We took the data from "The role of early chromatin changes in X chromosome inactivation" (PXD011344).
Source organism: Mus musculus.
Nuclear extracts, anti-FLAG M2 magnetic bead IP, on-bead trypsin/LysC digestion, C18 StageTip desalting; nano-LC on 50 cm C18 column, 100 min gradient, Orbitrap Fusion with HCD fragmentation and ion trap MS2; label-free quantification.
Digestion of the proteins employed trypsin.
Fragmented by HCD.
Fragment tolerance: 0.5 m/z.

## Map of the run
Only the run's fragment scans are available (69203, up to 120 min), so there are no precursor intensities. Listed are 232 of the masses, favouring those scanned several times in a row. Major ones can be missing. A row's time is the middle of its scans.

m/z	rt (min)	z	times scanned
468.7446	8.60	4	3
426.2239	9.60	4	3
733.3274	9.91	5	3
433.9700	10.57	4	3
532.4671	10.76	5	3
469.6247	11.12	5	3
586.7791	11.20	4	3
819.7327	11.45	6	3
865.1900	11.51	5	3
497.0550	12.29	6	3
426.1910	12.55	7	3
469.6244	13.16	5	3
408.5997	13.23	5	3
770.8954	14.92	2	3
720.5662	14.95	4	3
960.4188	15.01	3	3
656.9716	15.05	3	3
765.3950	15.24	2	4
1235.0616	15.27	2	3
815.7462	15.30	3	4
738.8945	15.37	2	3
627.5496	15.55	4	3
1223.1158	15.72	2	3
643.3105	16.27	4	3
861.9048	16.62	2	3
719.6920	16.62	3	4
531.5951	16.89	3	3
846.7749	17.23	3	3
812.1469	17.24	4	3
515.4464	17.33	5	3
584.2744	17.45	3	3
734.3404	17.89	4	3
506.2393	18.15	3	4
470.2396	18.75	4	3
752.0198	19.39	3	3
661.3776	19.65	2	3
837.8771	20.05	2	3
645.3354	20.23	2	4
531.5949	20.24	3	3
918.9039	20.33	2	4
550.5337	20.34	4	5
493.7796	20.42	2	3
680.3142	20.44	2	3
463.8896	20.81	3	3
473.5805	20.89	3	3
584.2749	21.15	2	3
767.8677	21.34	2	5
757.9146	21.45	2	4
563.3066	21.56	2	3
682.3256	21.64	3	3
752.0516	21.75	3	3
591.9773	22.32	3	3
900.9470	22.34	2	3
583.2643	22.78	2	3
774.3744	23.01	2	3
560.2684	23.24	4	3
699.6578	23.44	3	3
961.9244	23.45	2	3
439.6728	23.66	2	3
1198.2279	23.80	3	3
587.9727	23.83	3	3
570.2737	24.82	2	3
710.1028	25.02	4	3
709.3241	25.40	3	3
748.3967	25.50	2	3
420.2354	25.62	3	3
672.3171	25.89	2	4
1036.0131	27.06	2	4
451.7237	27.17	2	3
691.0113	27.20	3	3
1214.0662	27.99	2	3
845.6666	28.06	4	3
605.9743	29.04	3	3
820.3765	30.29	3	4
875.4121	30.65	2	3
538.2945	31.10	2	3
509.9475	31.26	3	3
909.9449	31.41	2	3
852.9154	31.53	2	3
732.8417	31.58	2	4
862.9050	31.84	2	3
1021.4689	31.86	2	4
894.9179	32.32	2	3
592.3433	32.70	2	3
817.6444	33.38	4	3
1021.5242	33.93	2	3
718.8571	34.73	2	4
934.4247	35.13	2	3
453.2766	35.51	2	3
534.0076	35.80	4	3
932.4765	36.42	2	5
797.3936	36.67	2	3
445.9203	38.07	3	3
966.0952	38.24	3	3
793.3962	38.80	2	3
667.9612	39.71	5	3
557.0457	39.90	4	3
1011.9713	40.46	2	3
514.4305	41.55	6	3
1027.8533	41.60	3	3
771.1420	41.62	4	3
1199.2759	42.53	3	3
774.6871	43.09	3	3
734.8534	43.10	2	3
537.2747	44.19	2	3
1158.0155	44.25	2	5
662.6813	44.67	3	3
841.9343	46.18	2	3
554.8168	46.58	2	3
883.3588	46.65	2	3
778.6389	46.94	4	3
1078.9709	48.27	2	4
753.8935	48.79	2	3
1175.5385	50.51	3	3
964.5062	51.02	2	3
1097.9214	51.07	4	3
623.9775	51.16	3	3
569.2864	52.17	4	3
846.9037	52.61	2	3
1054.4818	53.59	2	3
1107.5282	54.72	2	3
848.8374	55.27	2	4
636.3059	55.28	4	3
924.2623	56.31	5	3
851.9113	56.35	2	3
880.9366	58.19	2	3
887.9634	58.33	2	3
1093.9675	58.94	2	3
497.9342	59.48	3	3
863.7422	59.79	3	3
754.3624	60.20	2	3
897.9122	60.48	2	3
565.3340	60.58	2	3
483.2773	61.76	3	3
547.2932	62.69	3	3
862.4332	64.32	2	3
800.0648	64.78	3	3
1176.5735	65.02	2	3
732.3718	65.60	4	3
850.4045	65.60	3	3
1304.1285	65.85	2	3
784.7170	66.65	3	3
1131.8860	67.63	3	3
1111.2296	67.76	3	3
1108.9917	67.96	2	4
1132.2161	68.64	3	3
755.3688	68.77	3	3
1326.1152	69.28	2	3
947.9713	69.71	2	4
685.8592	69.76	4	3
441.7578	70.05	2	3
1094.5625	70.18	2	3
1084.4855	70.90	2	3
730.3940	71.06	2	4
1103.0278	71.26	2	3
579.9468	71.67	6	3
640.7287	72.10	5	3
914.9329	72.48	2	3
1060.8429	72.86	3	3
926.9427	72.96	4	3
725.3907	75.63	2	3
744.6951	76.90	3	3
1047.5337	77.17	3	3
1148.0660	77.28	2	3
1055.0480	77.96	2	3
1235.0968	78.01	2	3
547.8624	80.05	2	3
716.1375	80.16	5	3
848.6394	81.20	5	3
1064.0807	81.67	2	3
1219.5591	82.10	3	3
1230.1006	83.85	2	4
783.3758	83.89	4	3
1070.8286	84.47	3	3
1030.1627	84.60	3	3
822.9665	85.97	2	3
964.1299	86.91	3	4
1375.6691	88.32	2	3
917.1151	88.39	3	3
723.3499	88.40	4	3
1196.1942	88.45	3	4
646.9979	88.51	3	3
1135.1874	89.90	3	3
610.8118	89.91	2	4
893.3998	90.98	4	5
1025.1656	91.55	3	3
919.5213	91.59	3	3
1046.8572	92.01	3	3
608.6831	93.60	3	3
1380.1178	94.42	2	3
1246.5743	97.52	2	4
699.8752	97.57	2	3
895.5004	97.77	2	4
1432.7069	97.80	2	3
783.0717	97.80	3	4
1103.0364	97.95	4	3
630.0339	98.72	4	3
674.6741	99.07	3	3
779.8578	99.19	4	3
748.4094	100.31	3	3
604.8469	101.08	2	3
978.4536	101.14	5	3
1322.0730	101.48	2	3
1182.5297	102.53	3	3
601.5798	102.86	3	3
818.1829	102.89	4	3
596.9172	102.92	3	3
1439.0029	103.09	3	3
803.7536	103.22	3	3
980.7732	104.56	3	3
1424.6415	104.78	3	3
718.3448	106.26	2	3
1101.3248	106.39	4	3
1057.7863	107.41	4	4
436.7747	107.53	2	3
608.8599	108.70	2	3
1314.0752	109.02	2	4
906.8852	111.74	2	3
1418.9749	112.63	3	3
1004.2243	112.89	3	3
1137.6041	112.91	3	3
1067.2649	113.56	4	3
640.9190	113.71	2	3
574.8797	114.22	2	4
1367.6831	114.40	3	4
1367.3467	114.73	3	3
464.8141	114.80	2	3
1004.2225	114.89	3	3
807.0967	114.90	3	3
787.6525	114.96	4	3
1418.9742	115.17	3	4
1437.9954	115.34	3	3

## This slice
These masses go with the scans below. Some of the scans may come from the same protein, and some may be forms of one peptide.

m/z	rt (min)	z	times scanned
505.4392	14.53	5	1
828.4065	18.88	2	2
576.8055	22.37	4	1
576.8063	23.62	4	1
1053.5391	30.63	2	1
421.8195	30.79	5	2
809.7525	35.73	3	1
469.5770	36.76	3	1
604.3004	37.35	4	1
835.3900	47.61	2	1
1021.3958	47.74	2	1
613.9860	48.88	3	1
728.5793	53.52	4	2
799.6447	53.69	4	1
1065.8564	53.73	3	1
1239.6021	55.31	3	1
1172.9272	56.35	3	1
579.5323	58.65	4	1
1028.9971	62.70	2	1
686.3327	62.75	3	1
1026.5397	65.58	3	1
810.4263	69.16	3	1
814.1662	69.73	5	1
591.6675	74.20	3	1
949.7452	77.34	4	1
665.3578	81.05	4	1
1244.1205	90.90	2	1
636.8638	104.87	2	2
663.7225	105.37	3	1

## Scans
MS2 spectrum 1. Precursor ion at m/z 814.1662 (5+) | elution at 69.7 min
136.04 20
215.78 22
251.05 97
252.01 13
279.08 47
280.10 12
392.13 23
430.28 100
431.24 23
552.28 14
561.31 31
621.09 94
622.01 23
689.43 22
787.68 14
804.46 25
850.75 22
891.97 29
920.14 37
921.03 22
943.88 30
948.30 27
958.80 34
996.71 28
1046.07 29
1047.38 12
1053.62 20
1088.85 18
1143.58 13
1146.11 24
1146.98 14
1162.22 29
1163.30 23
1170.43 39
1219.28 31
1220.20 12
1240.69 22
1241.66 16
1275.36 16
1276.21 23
Annotated peaks:
430.28: y4
215.78: y4^2
561.31: y5 +M
689.43: y7 +GA
804.46: y8 +D
1143.58: y11 +PLE
1240.69: y12 +P
621.09: y12^2
279.08: b2 +DY
392.13: b3 +L
1275.36: b21^2
850.75: b21^3
1088.85: b27^3
1146.11: b29^3 +DG
251.05: a2
136.04: Imm-Y
431.24: y4 M+1
1241.66: y12 M+1
Leading candidate: DYLLCDYNRDGDSYRSPWSNKYDPPLEDGAMPSAR
Probability correct: 90%
Protein: F-actin-capping protein subunit beta (Capzb, P47757)

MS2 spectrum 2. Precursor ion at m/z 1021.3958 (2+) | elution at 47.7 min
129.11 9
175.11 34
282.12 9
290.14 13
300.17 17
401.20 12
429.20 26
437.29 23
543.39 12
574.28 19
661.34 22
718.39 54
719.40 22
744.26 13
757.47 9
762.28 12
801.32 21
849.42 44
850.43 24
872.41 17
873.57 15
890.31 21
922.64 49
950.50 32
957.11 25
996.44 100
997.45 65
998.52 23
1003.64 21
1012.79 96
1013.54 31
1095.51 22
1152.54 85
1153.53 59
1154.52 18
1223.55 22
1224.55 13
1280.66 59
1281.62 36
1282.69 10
Annotated peaks:
175.11: y1 +R
290.14: y2 +D
437.29: y3 +F
574.28: y4 +H
661.34: y5 +S
718.39: y6 +G
849.42: y7 +M
996.44: y8 +F
1095.51: y9 +V
1152.54: y10 +G
1223.55: y11 +A
1280.66: y12 +G
957.11: y18^2
762.28: b7
890.31: b9 +GA
744.26: b7-H2O
801.32: b8-H2O
1012.79: parent-H2O^2
719.40: y6 M+1
850.43: y7 M+1
997.45: y8 M+1
1153.53: y10 M+1
1224.55: y11 M+1
1281.62: y12 M+1
Leading candidate: ECP[Oxidation]S[Dehydrated]DECGAGVFMGSHFDR
Probability correct: 40%
Other possibilities: something unlisted 60%
Protein: Ubiquitin-ribosomal protein eS31 fusion protein (Rps27a, P62983), if the peptide is right

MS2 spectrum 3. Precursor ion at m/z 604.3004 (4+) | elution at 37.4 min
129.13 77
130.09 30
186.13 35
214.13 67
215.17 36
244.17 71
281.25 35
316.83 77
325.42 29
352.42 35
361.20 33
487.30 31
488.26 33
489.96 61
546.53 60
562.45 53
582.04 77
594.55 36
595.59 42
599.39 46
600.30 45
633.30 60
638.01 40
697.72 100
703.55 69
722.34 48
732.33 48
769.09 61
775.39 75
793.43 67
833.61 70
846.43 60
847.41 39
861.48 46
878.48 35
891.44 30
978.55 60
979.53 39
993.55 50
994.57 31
Annotated peaks:
594.55: y5
722.34: y7 +GA
793.43: y8 +A
978.55: y10 +GK
546.53: y11^2 +I
582.04: y12^2 +A
703.55: y14^2 +DQ
769.09: y15^2 +M
833.61: y16^2 +E
325.42: b6^2
878.48: b8 +VE
129.13: y1-H2O
979.53: y10 M+1
Leading candidate: QALHEAVEMDQAIGKAGAMTSQK
Probability correct: 99%
Protein: Alkaline phosphatase, tissue-nonspecific isozyme (Alpl, P09242)

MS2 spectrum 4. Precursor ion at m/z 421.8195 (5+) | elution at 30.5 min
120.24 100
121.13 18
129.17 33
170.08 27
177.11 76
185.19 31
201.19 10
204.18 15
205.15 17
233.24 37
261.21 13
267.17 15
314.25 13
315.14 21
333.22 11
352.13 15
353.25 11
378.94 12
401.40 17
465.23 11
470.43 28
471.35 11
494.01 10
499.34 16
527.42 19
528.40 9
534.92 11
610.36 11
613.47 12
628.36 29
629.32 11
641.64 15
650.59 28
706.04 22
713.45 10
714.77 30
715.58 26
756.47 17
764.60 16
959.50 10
Annotated peaks:
204.18: y2 +GK
333.22: y3 +E
470.43: y4 +H
401.40: y7^2 +HGH
650.59: y12^2
714.77: y13^2 +E
764.60: y14^2 +V
205.15: b2 +GF
352.13: b3 +F
465.23: b4 +L
233.24: b4^2
129.17: y1-H2O
315.14: y3-H2O
706.04: y13-H2O^2
177.11: a2
120.24: Imm-F
471.35: y4 M+1
Leading candidate: GFFLLVEGGRIDHGHHEGK
Probability correct: 99%
Protein: Alkaline phosphatase, tissue-nonspecific isozyme (Alpl, P09242)

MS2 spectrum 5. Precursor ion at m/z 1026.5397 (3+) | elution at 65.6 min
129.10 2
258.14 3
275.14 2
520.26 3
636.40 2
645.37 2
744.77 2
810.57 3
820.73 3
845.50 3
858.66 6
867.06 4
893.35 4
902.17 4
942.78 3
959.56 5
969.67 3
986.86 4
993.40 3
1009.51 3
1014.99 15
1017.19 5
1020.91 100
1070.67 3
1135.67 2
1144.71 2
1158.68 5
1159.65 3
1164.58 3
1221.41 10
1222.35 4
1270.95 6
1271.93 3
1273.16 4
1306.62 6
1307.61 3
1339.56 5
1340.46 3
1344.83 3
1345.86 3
Annotated peaks:
275.14: y2 +QK
645.37: y5 +EQL
845.50: y7 +TV
1158.68: y10 +ANQ
1344.83: y12 +SV
1221.41: y22^2
1270.95: y23^2 +V
893.35: y24^3 +H
636.40: b6
810.57: b15^2
867.06: b16^2 +I
129.10: y1-H2O
258.14: y2-NH3
520.26: b5-NH3
1159.65: y10 M+1
Leading candidate: QGTLHVGDEIREINGISVANQTVEQLQK picked at isotope +1
Probability correct: 80%
Other possibilities: QGTLHVGDEIREIN[Deamidated]GISVANQTVEQLQK 5%; something unlisted 15%
Protein: Peripheral plasma membrane protein CASK (Cask, O70589)

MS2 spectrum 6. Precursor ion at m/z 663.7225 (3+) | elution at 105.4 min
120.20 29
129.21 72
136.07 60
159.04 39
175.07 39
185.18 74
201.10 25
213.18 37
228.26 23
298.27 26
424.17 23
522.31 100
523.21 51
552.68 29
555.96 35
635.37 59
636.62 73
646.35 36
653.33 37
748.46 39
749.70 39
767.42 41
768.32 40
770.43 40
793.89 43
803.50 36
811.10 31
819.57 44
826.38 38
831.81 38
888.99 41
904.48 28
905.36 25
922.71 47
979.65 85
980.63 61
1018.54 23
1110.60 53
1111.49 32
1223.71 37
Annotated peaks:
175.07: y1 +R
522.31: y4 +PHL
635.37: y5 +L
748.46: y6 +I
819.57: y7 +A
922.71: y8 +C
979.65: y9 +G
1110.60: y10 +M
555.96: y10^2
1223.71: y11 +L
888.99: y16^2
213.18: b2 +IV
653.33: b6
904.48: y8-H2O
185.18: a2
980.63: y9 M+1
1111.49: y10 M+1
Leading candidate: IVQQIAILMGCAILPHLR
Probability correct: 99%
Protein: Splicing factor 3B subunit 1 (Sf3b1, Q99NB9)

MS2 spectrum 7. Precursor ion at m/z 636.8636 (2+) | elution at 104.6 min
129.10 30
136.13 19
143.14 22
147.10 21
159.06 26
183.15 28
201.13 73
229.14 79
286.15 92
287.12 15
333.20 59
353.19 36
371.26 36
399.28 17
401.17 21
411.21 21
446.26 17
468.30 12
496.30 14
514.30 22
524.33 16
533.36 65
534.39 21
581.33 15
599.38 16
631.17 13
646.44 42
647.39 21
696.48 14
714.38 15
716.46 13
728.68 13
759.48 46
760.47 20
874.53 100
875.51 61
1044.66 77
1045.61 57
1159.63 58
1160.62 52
Annotated peaks:
147.10: y1 +K
333.20: y2 +W
446.26: y3 +I
533.36: y4 +S
646.44: y5 +I
759.48: y6 +L
874.53: y7 +D
1044.66: y9 +GL
1159.63: y10 +D
229.14: b2 +LD
286.15: b3 +G
399.28: b4 +L
514.30: b5 +D
129.10: y1-H2O
496.30: b5-H2O
201.13: a2
599.38: a6
371.26: a4 or y6-H2O^2
159.06: Imm-W
534.39: y4 M+1
647.39: y5 M+1
760.47: y6 M+1
875.51: y7 M+1
1045.61: y9 M+1
1160.62: y10 M+1
Leading candidate: LDGLDLISIWK
Probability correct: 99%
Protein: Alkaline phosphatase, tissue-nonspecific isozyme (Alpl, P09242)

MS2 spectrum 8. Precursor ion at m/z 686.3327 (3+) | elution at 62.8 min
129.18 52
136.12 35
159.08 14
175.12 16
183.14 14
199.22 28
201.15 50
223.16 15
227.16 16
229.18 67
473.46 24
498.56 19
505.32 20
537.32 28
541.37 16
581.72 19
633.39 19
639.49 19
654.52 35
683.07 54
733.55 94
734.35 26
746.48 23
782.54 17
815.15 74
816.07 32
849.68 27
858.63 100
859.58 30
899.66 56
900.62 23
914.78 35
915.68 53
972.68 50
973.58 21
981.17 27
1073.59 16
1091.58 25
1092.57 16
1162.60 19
Annotated peaks:
175.12: y1 +R
505.32: y4 +QAM
633.39: y5 +K
746.48: y6 +L
1091.58: y9 +TED
1162.60: y10 +A
581.72: y10^2
639.49: y11^2 +D
683.07: y12^2 +S
733.55: y13^2 +T
815.15: y14^2 +Y
858.63: y15^2 +S
914.78: y16^2 +L
972.68: y17^2 +D
229.18: b2 +ID
1073.59: y9-H2O
537.32: y9-H2O^2
849.68: y15-H2O^2
201.15: a2
136.12: Imm-Y
1092.57: y9 M+1
Leading candidate: IDLSYTSDATEDLKQAMR
Probability correct: 99%
Protein: Centromere-associated protein E (Cenpe, Q6RT24)

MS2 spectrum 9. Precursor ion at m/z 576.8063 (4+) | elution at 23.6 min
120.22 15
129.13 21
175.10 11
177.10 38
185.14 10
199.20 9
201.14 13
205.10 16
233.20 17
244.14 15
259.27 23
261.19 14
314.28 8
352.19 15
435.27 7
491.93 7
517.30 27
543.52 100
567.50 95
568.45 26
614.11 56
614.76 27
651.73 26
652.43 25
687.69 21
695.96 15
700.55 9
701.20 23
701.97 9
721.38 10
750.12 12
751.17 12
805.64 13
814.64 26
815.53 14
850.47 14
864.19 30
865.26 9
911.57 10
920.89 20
Compared with scan 4, the neutral mass is about 199.13 Da heavier. Shared peaks include that scan's b2 and b3. Shifted by that mass, divided by the ion's charge: scan 4's y13^2 to 814.64 (y15^2 here), y14^2 to 864.19 (y16^2 here).
Annotated peaks:
614.76: y11^2
814.64: y15^2
543.52: y15^3
864.19: y16^2 +V
920.89: y17^2 +L
614.11: y17^3
205.10: b2 +GF
352.19: b3 +F
129.13: y1-H2O
201.14: y2-NH3
491.93: y9-H2O^2
805.64: y15-H2O^2
177.10: a2
721.38: y13^2 or b13^2
750.12: y14^2 or b14^2
120.22: Imm-F
Leading candidate: GFFLLVEGGRIDHGHHEGKAK
Probability correct: 99%
Protein: Alkaline phosphatase, tissue-nonspecific isozyme (Alpl, P09242)

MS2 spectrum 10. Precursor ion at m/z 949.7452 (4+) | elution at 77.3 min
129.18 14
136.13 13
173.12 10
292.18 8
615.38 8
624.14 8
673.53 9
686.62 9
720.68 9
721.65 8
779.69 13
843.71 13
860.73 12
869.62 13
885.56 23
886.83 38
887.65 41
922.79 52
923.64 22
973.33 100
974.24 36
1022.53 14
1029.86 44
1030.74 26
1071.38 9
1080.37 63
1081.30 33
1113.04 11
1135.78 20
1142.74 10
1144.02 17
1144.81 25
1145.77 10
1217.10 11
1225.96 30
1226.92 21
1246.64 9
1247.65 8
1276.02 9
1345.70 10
Annotated peaks:
885.56: y8
1022.53: y9 +H
1135.78: y10 +L
686.62: y12^2 +VH
779.69: y14^2 +SV
843.71: y15^2 +Q
973.33: y18^2 +TAS
1029.86: y19^2 +L
1080.37: y20^2 +T
720.68: y20^3
1144.02: y21^2 +Q
1225.96: y22^2 +Y
1246.64: b11
624.14: b11^2
1345.70: b12 +V
673.53: b12^2
869.62: b15^2 +YQT
1113.04: b30^3
1071.38: y20-H2O^2
173.12: a2
922.79: y17^2 or y25^3
136.13: Imm-Y
1247.65: b11 M+1
Leading candidate: SLKETTEQLSEVYQTLTASQSVVHLHPTVQPSTR picked at isotope +1
Probability correct: 85%
Other possibilities: something unlisted 15%
Protein: Centromere-associated protein E (Cenpe, Q6RT24)

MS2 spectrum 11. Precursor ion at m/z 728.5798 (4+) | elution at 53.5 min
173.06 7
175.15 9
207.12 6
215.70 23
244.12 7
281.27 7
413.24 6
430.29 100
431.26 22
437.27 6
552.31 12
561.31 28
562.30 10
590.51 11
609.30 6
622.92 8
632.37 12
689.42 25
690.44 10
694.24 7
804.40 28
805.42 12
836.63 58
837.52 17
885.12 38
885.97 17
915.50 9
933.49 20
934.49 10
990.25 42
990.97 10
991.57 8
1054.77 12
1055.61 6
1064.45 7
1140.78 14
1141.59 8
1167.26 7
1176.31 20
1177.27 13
Against scan 1, this peptide measures about 1155.50 Da lighter. Recurring here: scan 1's y4, y4^2, y5, y7 and y8.
Annotated peaks:
175.15: y1 +R
430.29: y4 +PSA
215.70: y4^2
561.31: y5 +M
281.27: y5^2
632.37: y6 +A
689.42: y7 +G
804.40: y8 +D
933.49: y9 +E
173.06: b2 +DG
694.24: b6
1064.45: b9 +SPW
836.63: b14^2
885.12: b15^2 +P
590.51: b15^3
622.92: b16^3 +P
990.25: b17^2 +L
1054.77: b18^2 +E
1140.78: b20^2 +DG
1176.31: b21^2 +A
413.24: y4-NH3
1167.26: b21-H2O^2
915.50: y17-H2O^2 or y9-H2O
431.26: y4 M+1
562.30: y5 M+1
690.44: y7 M+1
805.42: y8 M+1
934.49: y9 M+1
Leading candidate: DGDSYRSPWSNKYDPPLEDGAMPSAR
Probability correct: 99%
Protein: F-actin-capping protein subunit beta (Capzb, P47757)

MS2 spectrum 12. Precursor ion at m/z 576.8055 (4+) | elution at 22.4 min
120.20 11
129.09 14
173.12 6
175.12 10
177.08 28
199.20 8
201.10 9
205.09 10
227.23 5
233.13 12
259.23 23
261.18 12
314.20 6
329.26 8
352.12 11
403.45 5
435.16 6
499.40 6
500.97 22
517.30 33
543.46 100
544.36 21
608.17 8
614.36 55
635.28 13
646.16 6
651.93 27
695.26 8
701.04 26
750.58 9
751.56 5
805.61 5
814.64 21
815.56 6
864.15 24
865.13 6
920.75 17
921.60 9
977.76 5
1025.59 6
Same precursor as scan 9. Shared peaks include that scan's b2, b3, y15^2, y15^3, y16^2, y17^2 and y17^3.
Annotated peaks:
403.45: y4
500.97: y9^2
814.64: y15^2
543.46: y15^3
864.15: y16^2 +V
920.75: y17^2 +L
614.36: y17^3
651.93: y18^3 +L
701.04: y19^3 +F
205.09: b2 +GF
352.12: b3 +F
233.13: b4^2 +L
129.09: y1-H2O
201.10: y2-NH3
329.26: y3-NH3
805.61: y15-H2O^2
177.08: a2
120.20: Imm-F
Leading candidate: GFFLLVEGGRIDHGHHEGKAK
Probability correct: 90%
Protein: Alkaline phosphatase, tissue-nonspecific isozyme (Alpl, P09242)

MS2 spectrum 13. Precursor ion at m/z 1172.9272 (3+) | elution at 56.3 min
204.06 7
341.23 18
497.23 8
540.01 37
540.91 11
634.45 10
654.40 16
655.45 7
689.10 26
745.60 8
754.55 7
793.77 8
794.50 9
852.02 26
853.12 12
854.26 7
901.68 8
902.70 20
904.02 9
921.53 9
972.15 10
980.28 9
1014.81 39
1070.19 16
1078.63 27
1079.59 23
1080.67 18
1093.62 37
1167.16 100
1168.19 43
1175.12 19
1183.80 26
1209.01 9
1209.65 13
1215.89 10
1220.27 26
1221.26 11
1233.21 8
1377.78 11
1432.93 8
Annotated peaks:
341.23: y3 +PPK
497.23: y4 +R
634.45: y5 +H
1078.63: y9
540.01: y9^2
901.68: y15^2
1014.81: y17^2 +PQ[Deamidated]
654.40: b6
921.53: b9 +PVA
689.10: b13^2
793.77: b15^2 +IP
1220.27: b22^2
1377.78: b25^2 +PFA
1233.21: y21-H2O^2
745.60: b14^2 or y6-H2O
1167.16: parent-H2O^3
655.45: b6 M+1
1079.59: y9 M+1
Leading candidate: KPGYHAPVALLNDIPQ[Deamidated]STEQYDPFAEHRPPK
Probability correct: 20%
Other possibilities: KPGYHAPVALLNDIPQSTEQ[Deamidated]YDPFAEHRPPK 20%; KPGYHAPVALLNDIPQSTEQYDPFAEHRPPK picked at isotope +1 20%; KPGYHAPVALLN[Deamidated]DIPQSTEQYDPFAEHRPPK 20%; something unlisted 20%
Protein: Splicing factor 3B subunit 1 (Sf3b1, Q99NB9), if the peptide is right

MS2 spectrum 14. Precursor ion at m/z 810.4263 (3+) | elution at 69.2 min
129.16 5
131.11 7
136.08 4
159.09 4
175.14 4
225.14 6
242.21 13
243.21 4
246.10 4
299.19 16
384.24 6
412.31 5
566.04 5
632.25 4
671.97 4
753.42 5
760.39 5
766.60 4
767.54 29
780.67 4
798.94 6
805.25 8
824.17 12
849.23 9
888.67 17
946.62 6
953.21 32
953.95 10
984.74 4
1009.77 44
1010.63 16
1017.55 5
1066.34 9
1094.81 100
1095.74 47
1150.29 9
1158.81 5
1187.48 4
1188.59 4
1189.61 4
Annotated peaks:
175.14: y1 +R
767.54: y14^2
824.17: y15^2 +I
888.67: y16^2 +E
953.21: y17^2 +E
1009.77: y18^2 +L
1066.34: y19^2 +L
1094.81: y20^2 +G
1158.81: y21^2 +Q
242.21: b2 +IQ
299.19: b3 +G
412.31: b4 +L
225.14: b2-NH3
384.24: a4
Leading candidate: IQGLLEEIGNTRDDLATSQLSR
Probability correct: 90%
Protein: Centromere-associated protein E (Cenpe, Q6RT24)

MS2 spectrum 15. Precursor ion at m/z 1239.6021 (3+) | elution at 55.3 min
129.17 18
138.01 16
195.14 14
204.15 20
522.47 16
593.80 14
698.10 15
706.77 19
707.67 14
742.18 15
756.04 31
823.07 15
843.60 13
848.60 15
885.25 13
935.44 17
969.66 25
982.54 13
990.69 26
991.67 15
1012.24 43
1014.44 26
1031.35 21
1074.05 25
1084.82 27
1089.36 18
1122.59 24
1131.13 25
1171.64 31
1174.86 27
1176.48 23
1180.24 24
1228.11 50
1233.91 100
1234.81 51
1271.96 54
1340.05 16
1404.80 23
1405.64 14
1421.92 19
Annotated peaks:
990.69: y11
1404.80: y15
1031.35: y21^2
195.14: b2 +GH
522.47: b5 +QQA
129.17: y1-H2O
848.60: b8-H2O
935.44: b9-H2O
1233.91: parent-H2O^3
991.67: y11 M+1
1405.64: y15 M+1
Leading candidate: GHQQAQDTSMISEQDSQLLSKPLTCGGGSGIVQSTK
Probability correct: 60%
Other possibilities: something unlisted 40%
Protein: Centromere-associated protein E (Cenpe, Q6RT24), if the peptide is right

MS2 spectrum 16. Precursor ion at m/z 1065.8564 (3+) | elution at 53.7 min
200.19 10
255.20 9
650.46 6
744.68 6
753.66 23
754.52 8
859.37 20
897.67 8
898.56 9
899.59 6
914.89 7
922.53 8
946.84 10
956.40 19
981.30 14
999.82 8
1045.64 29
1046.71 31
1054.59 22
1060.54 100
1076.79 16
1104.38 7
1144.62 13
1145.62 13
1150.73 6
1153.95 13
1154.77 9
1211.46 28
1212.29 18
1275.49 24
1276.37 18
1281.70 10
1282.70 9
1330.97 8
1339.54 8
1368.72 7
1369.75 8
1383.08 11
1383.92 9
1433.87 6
Annotated peaks:
650.46: y6
898.56: y8 +TF
1045.64: y9 +F
1144.62: y10 +V
1281.70: y11 +H
1368.72: y12 +S
946.84: y17^2
1046.71: y19^2 +TV
1153.95: y21^2 +TL
1211.46: y22^2 +D
1275.49: y23^2 +K
1339.54: y24^2 +Q
1383.08: y25^2 +S
922.53: y25^3
999.82: y27^3 +MT
200.19: b3 +AGA
914.89: b18^2
255.20: y2-NH3
1330.97: b26^2 or y24-NH3^2
899.59: y8 M+1
1282.70: y11 M+1
1369.75: y12 M+1
Leading candidate: AGAMTSQKDTLTVVTADHSHVFTFGGYTPR
Probability correct: 99%
Protein: Alkaline phosphatase, tissue-nonspecific isozyme (Alpl, P09242)

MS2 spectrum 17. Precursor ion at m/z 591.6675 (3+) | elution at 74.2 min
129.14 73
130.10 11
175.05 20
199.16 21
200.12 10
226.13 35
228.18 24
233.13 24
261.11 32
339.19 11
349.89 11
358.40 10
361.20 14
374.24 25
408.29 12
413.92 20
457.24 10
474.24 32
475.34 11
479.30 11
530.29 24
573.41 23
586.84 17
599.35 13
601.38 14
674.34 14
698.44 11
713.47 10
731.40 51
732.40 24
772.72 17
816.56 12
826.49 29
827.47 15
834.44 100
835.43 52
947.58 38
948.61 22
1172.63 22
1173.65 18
Annotated peaks:
175.05: y1 +R
361.20: y2 +W
674.34: y5 +TVL
731.40: y6 +G
834.44: y7 +C
947.58: y8 +I
1172.63: y10 +PQ
586.84: y10^2
228.18: b2 +VK
601.38: b5 +PYL
698.44: b6 +P
349.89: b6^2
826.49: b7 +Q
413.92: b7^2
457.24: y3-NH3
713.47: y6-H2O
474.24: y3 or y8^2
573.41: y4 or a5
732.40: y6 M+1
827.47: b7 M+1
835.43: y7 M+1
948.61: y8 M+1
1173.65: y10 M+1
Leading candidate: VKPYLPQICGTVLWR
Probability correct: 99%
Protein: Splicing factor 3B subunit 1 (Sf3b1, Q99NB9)

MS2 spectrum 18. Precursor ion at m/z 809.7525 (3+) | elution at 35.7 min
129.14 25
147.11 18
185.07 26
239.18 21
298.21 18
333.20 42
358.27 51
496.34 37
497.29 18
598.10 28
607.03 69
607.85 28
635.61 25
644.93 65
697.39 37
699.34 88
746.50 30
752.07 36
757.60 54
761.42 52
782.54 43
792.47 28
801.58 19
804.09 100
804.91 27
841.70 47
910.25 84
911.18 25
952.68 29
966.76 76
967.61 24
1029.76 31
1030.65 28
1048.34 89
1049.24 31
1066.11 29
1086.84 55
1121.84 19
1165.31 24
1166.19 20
Annotated peaks:
147.11: y1 +K
333.20: y2 +W
496.34: y3 +Y
746.50: y5 +HI
1086.84: y18^2
952.68: b8
841.70: b15^2
910.25: b16^2 +H
966.76: b17^2 +I
644.93: b17^3
1048.34: b18^2 +Y
699.34: b18^3
761.42: b19^3 +W
239.18: b2-NH3
804.09: parent-H2O^3
Leading candidate: VRPLNSREEELGEATHIYWK
Probability correct: 90%
Protein: Centromere-associated protein E (Cenpe, Q6RT24)

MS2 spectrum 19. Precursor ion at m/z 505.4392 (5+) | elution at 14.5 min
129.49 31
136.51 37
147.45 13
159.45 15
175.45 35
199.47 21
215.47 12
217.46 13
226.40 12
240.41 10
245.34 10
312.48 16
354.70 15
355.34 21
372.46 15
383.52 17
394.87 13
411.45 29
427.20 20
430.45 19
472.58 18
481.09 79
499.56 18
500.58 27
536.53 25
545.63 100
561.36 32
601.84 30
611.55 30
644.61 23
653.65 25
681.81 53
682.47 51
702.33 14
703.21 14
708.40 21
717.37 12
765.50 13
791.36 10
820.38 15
Annotated peaks: no ion series assigned
Leading candidate: no peptide assigned

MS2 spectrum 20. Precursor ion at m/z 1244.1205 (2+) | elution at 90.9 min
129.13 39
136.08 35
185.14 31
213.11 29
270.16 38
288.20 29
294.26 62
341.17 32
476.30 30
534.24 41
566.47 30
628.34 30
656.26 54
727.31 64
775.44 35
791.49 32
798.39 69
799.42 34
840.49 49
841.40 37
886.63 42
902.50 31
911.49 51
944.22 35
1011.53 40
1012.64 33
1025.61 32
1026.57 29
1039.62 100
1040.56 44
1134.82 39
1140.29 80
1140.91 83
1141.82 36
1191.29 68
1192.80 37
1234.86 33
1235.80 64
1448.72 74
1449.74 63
Annotated peaks:
294.26: y2 +FK
656.26: y6
727.31: y7 +A
798.39: y8 +A
911.49: y9 +L
1448.72: y14
886.63: y16^2 +WH
944.22: y17^2 +D
288.20: b3 +STV
902.50: b8
1039.62: b9 +H
129.13: y1-H2O
270.16: b3-H2O
1011.53: a9
1234.86: parent-H2O^2
799.42: y8 M+1
1040.56: b9 M+1
1449.74: y14 M+1
Leading candidate: STVLSLDWHPNNVLLAAGSCDFK
Probability correct: 90%
Protein: Actin-related protein 2/3 complex subunit 1B (Arpc1b, Q9WV32) (or a close relative)

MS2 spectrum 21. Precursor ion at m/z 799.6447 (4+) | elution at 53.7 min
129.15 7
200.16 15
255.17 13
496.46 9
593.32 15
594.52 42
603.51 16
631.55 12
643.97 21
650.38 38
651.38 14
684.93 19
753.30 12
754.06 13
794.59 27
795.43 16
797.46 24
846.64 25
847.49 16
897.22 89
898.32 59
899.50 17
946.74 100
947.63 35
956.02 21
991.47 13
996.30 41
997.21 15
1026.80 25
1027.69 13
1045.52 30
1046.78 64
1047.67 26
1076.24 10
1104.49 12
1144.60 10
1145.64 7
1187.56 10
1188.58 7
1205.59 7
The same neutral mass as scan 16, in a different charge state and at about the same time. The peaks in common include that scan's b3, y6, y9, y10, y17^2 and y19^2.
Annotated peaks:
593.32: y5
650.38: y6 +G
797.46: y7 +F
1045.52: y9 +FT
1144.60: y10 +V
846.64: y15^2
897.22: y16^2 +T
946.74: y17^2 +V
631.55: y17^3
996.30: y18^2 +V
1046.78: y19^2 +T
956.02: y26^3
129.15: b2 +AG
200.16: b3 +A
991.47: b10
496.46: b10^2
1104.49: b11 +L
1205.59: b12 +T
603.51: b12^2
1026.80: b20^2
1076.24: b21^2 +V
255.17: y2-NH3
1187.56: b12-H2O
684.93: y12^2 or b20^3
753.30: b15^2 or y13^2
651.38: y6 M+1
1145.64: y10 M+1
Leading candidate: AGAMTSQKDTLTVVTADHSHVFTFGGYTPR
Probability correct: 99%
Protein: Alkaline phosphatase, tissue-nonspecific isozyme (Alpl, P09242)

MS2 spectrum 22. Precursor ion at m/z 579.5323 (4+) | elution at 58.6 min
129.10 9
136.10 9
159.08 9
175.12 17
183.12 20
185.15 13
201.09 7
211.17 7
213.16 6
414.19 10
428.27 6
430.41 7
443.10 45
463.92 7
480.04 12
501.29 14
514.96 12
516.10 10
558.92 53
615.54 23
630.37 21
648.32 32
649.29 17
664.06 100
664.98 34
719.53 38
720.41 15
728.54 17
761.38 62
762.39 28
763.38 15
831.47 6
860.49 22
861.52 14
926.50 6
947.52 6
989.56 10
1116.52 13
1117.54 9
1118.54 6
Annotated peaks:
175.12: y1 +R
926.50: y7
463.92: y7^2
1116.52: y9 +SC
558.92: y9^2
615.54: y10^2 +I
664.06: y11^2 +P
443.10: y11^3
728.54: y12^2 +E
414.19: b3 +[Acetyl]-AYH
501.29: b4 +S
648.32: b5 +F
761.38: b6 +L
860.49: b7 +V
989.56: b8 +E
719.53: y12-H2O^2
630.37: b5-H2O
136.10: Imm-Y
159.08: Imm-W
649.29: b5 M+1
762.39: b6 M+1
861.52: b7 M+1
1117.54: y9 M+1
Leading candidate: [Acetyl]-AYHSFLVEPISCHAWNKDR
Probability correct: 99%
Protein: Actin-related protein 2/3 complex subunit 1B (Arpc1b, Q9WV32)

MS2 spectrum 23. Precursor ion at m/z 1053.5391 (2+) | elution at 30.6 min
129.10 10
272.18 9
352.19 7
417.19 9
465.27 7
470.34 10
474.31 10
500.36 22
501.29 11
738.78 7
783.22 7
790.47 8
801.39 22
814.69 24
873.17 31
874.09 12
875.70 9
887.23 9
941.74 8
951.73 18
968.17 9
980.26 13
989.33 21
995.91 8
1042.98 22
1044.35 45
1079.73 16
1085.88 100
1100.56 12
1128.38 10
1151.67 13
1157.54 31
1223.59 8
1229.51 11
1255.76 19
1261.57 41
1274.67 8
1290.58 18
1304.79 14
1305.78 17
Annotated peaks:
470.34: y4
801.39: y7 +HGH
352.19: b3 +GFF
465.27: b4 +L
1304.79: b12
887.23: b16^2
980.26: b18^2 +EG
129.10: y1-H2O
783.22: y7-H2O
1044.35: parent-H2O^2
Leading candidate: GFFLLVEGGRIDHGHHEGK picked at isotope +1
Probability correct: 90%
Protein: Alkaline phosphatase, tissue-nonspecific isozyme (Alpl, P09242)

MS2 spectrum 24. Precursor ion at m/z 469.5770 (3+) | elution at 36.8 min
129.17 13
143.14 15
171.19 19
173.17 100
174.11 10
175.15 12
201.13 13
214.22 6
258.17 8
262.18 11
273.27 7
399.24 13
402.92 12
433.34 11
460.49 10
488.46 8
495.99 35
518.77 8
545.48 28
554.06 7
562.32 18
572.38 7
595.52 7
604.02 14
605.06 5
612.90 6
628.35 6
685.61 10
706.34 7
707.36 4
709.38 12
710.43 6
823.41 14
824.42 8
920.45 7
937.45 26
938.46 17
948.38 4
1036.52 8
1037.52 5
Annotated peaks:
175.15: y1 +R
262.18: y2 +S
399.24: y3 +H
562.32: y4 +Y
709.38: y5 +F
823.41: y6 +N
937.45: y7 +N
1036.52: y8 +V
518.77: y8^2
604.02: y10^2 +GL
402.92: y10^3
201.13: b2 +SI
258.17: b3 +G
920.45: y7-NH3
495.99: b9-H2O^2
173.17: a2
710.43: y5 M+1
824.42: y6 M+1
938.46: y7 M+1
1037.52: y8 M+1
Leading candidate: SIGLVNNFYHSR
Probability correct: 99%
Protein: Centromere-associated protein E (Cenpe, Q6RT24)

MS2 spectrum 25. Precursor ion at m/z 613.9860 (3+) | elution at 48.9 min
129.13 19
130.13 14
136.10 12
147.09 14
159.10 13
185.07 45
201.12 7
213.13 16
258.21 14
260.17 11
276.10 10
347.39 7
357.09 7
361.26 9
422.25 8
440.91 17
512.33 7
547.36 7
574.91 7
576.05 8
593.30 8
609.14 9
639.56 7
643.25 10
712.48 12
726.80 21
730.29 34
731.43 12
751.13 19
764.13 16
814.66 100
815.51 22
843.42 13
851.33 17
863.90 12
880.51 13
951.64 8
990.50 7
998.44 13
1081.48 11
Annotated peaks:
147.09: y1 +K
260.17: y2 +L
361.26: y3 +T
547.36: y4 +W
880.51: y7 +AYV
440.91: y7^2
576.05: y9^2 +RN
712.48: y12^2 +GTD
764.13: y13^2 +C
814.66: y14^2 +T
863.90: y15^2 +V
213.13: b2 +IV
129.13: y1-H2O
185.07: a2
136.10: Imm-Y
159.10: Imm-W
Leading candidate: IVTCGTDRNAYVWTLK
Probability correct: 99%
Protein: Actin-related protein 2/3 complex subunit 1B (Arpc1b, Q9WV32)

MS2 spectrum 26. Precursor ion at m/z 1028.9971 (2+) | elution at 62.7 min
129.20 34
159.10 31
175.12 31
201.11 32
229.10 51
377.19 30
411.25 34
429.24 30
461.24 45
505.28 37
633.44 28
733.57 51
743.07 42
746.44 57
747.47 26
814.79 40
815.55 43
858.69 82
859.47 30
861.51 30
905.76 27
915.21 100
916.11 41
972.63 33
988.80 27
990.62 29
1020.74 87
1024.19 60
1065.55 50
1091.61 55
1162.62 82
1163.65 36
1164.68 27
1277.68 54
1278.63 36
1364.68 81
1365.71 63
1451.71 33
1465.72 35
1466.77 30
Same neutral mass as scan 8, in a different charge state and at about the same time. Recurring here: that scan's y5, y6, y9, y10, y13^2, y15^2, y16^2 and y17^2.
Annotated peaks:
175.12: y1 +R
377.19: y3 +AM
505.28: y4 +Q
633.44: y5 +K
746.44: y6 +L
861.51: y7 +D
990.62: y8 +E
1091.61: y9 +T
1162.62: y10 +A
1277.68: y11 +D
1364.68: y12 +S
1465.72: y13 +T
733.57: y13^2
858.69: y15^2 +SY
915.21: y16^2 +L
972.63: y17^2 +D
229.10: b2 +ID
429.24: b4 +LS
411.25: b4-H2O
201.11: a2
747.47: y6 M+1
1163.65: y10 M+1
1278.63: y11 M+1
1365.71: y12 M+1
1466.77: y13 M+1
Leading candidate: IDLSYTSDATEDLKQAMR
Probability correct: 99%
Protein: Centromere-associated protein E (Cenpe, Q6RT24)

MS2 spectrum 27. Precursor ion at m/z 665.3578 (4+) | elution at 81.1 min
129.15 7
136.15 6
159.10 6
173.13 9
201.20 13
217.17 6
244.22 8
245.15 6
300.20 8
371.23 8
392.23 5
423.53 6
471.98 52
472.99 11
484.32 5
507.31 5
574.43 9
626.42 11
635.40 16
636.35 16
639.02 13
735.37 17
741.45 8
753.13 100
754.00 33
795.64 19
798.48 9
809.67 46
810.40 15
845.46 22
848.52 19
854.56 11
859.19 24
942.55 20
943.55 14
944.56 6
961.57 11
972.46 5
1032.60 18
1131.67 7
Annotated peaks:
244.22: y2 +PK
635.40: y5 +PFF
845.46: y7 +PL
423.53: y7^2
942.55: y8 +P
471.98: y8^2
574.43: b9^2
639.02: b10^2 +E
753.13: b12^2 +LD
809.67: b13^2 +I
859.19: b14^2 +V
129.15: y1-H2O
626.42: y11-H2O^2
217.17: a2
943.55: y8 M+1
Leading candidate: MLTEERHLHELDIVPPLPFFPK
Probability correct: 90%
Protein: HAUS augmin-like complex subunit 2 (Haus2, Q9CQS9)

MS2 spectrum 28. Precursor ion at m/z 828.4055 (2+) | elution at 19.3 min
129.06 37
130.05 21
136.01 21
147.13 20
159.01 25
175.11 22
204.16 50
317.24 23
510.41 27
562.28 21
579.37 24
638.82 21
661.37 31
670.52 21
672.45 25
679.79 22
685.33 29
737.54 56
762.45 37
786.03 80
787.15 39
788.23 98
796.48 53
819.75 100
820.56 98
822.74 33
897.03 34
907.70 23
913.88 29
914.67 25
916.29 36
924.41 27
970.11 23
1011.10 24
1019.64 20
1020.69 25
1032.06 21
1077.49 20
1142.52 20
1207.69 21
Annotated peaks:
147.13: y1 +K
204.16: y2 +G
317.24: y3 +I
1077.49: y10
672.45: y12^2 +HE
579.37: b5
670.52: b12^2
129.06: y1-H2O
562.28: b5-NH3
819.75: parent-H2O^2
Leading candidate: QALHEAVEM[Oxidation]DQAIGK
Probability correct: 90%
Protein: Alkaline phosphatase, tissue-nonspecific isozyme (Alpl, P09242)

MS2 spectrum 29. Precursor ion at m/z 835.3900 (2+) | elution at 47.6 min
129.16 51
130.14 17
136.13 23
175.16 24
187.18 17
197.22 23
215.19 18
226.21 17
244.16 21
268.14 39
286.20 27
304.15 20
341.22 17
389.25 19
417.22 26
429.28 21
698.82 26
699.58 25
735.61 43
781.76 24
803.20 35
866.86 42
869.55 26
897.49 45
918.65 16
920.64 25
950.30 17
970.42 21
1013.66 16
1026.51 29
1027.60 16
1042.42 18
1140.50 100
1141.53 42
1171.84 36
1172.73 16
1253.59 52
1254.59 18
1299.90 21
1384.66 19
Annotated peaks:
175.16: y1 +R
304.15: y2 +E
897.49: y7
1026.51: y8 +E
1140.50: y9 +N
1253.59: y10 +I
1384.66: y11 +M
215.19: b2 +IT
286.20: b3 +A
417.22: b4 +M
197.22: b2-H2O
268.14: b3-H2O
187.18: a2
389.25: a4
1027.60: y8 M+1
1141.53: y9 M+1
1254.59: y10 M+1
Leading candidate: ITAMINESTEFEER
Probability correct: 99%
Protein: Centromere-associated protein E (Cenpe, Q6RT24)

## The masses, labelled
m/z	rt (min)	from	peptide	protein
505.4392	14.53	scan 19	unknown	-
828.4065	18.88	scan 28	QALHEAVEM[Oxidation]DQAIGK	Alpl
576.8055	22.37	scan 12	GFFLLVEGGRIDHGHHEGKAK	Alpl
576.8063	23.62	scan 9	GFFLLVEGGRIDHGHHEGKAK	Alpl
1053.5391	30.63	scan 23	GFFLLVEGGRIDHGHHEGK picked at isotope +1	Alpl
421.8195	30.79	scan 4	GFFLLVEGGRIDHGHHEGK	Alpl
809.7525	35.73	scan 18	VRPLNSREEELGEATHIYWK	Cenpe
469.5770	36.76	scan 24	SIGLVNNFYHSR	Cenpe
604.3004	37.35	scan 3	QALHEAVEMDQAIGKAGAMTSQK	Alpl
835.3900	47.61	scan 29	ITAMINESTEFEER	Cenpe
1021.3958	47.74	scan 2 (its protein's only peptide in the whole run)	ECP[Oxidation]S[Dehydrated]DECGAGVFMGSHFDR (only a guess)	Rps27a, if the peptide is right (rests on one peptide)
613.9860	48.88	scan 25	IVTCGTDRNAYVWTLK	Arpc1b
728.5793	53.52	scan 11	DGDSYRSPWSNKYDPPLEDGAMPSAR	Capzb
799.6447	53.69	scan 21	AGAMTSQKDTLTVVTADHSHVFTFGGYTPR	Alpl
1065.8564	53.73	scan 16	AGAMTSQKDTLTVVTADHSHVFTFGGYTPR	Alpl
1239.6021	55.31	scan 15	GHQQAQDTSMISEQDSQLLSKPLTCGGGSGIVQSTK (uncertain)	Cenpe, if the peptide is right
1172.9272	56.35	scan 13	KPGYHAPVALLNDIPQ[Deamidated]STEQYDPFAEHRPPK (only a guess)	Sf3b1, if the peptide is right
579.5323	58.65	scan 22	[Acetyl]-AYHSFLVEPISCHAWNKDR	Arpc1b
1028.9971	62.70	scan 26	IDLSYTSDATEDLKQAMR	Cenpe
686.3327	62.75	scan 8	IDLSYTSDATEDLKQAMR	Cenpe
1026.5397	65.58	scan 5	QGTLHVGDEIREINGISVANQTVEQLQK picked at isotope +1 (modification uncertain)	Cask
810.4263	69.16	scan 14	IQGLLEEIGNTRDDLATSQLSR	Cenpe
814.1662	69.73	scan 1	DYLLCDYNRDGDSYRSPWSNKYDPPLEDGAMPSAR	Capzb
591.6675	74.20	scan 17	VKPYLPQICGTVLWR	Sf3b1
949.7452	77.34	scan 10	SLKETTEQLSEVYQTLTASQSVVHLHPTVQPSTR picked at isotope +1	Cenpe
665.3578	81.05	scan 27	MLTEERHLHELDIVPPLPFFPK	Haus2
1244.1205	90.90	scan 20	STVLSLDWHPNNVLLAAGSCDFK	Arpc1b (or a close relative)
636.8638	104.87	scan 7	LDGLDLISIWK	Alpl
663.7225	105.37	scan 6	IVQQIAILMGCAILPHLR	Sf3b1

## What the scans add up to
- Scans 1 and 11: 2 peptides of F-actin-capping protein subunit beta (Capzb, P47757). These scans cover residues 58-92 of its 277 residues.
- Scans 3, 4, 7, 9, 12, 16, 21, 23 and 28: 6 peptides of Alkaline phosphatase, tissue-nonspecific isozyme (Alpl, P09242). These scans cover residues 247-257 and 326-391 of its 524 residues.
- Scans 6 and 17: 2 peptides of Splicing factor 3B subunit 1 (Sf3b1, Q99NB9). These scans cover residues 667-684 and 925-939 of its 1304 residues. Scan 13 may belong here too.
- Scans 8, 10, 14, 18, 24, 26 and 29: 6 peptides of Centromere-associated protein E (Cenpe, Q6RT24). These scans cover residues 13-32, 611-628, 791-812, 2130-2155 and 2169-2202 of its 2474 residues. Scan 15 may belong here too.
- Scans 20, 22 and 25: 3 peptides of Actin-related protein 2/3 complex subunit 1B (Arpc1b, Q9WV32). These scans cover residues 2-20, 67-82 and 143-165 of its 372 residues. 1 of the peptides could also come from a close relative.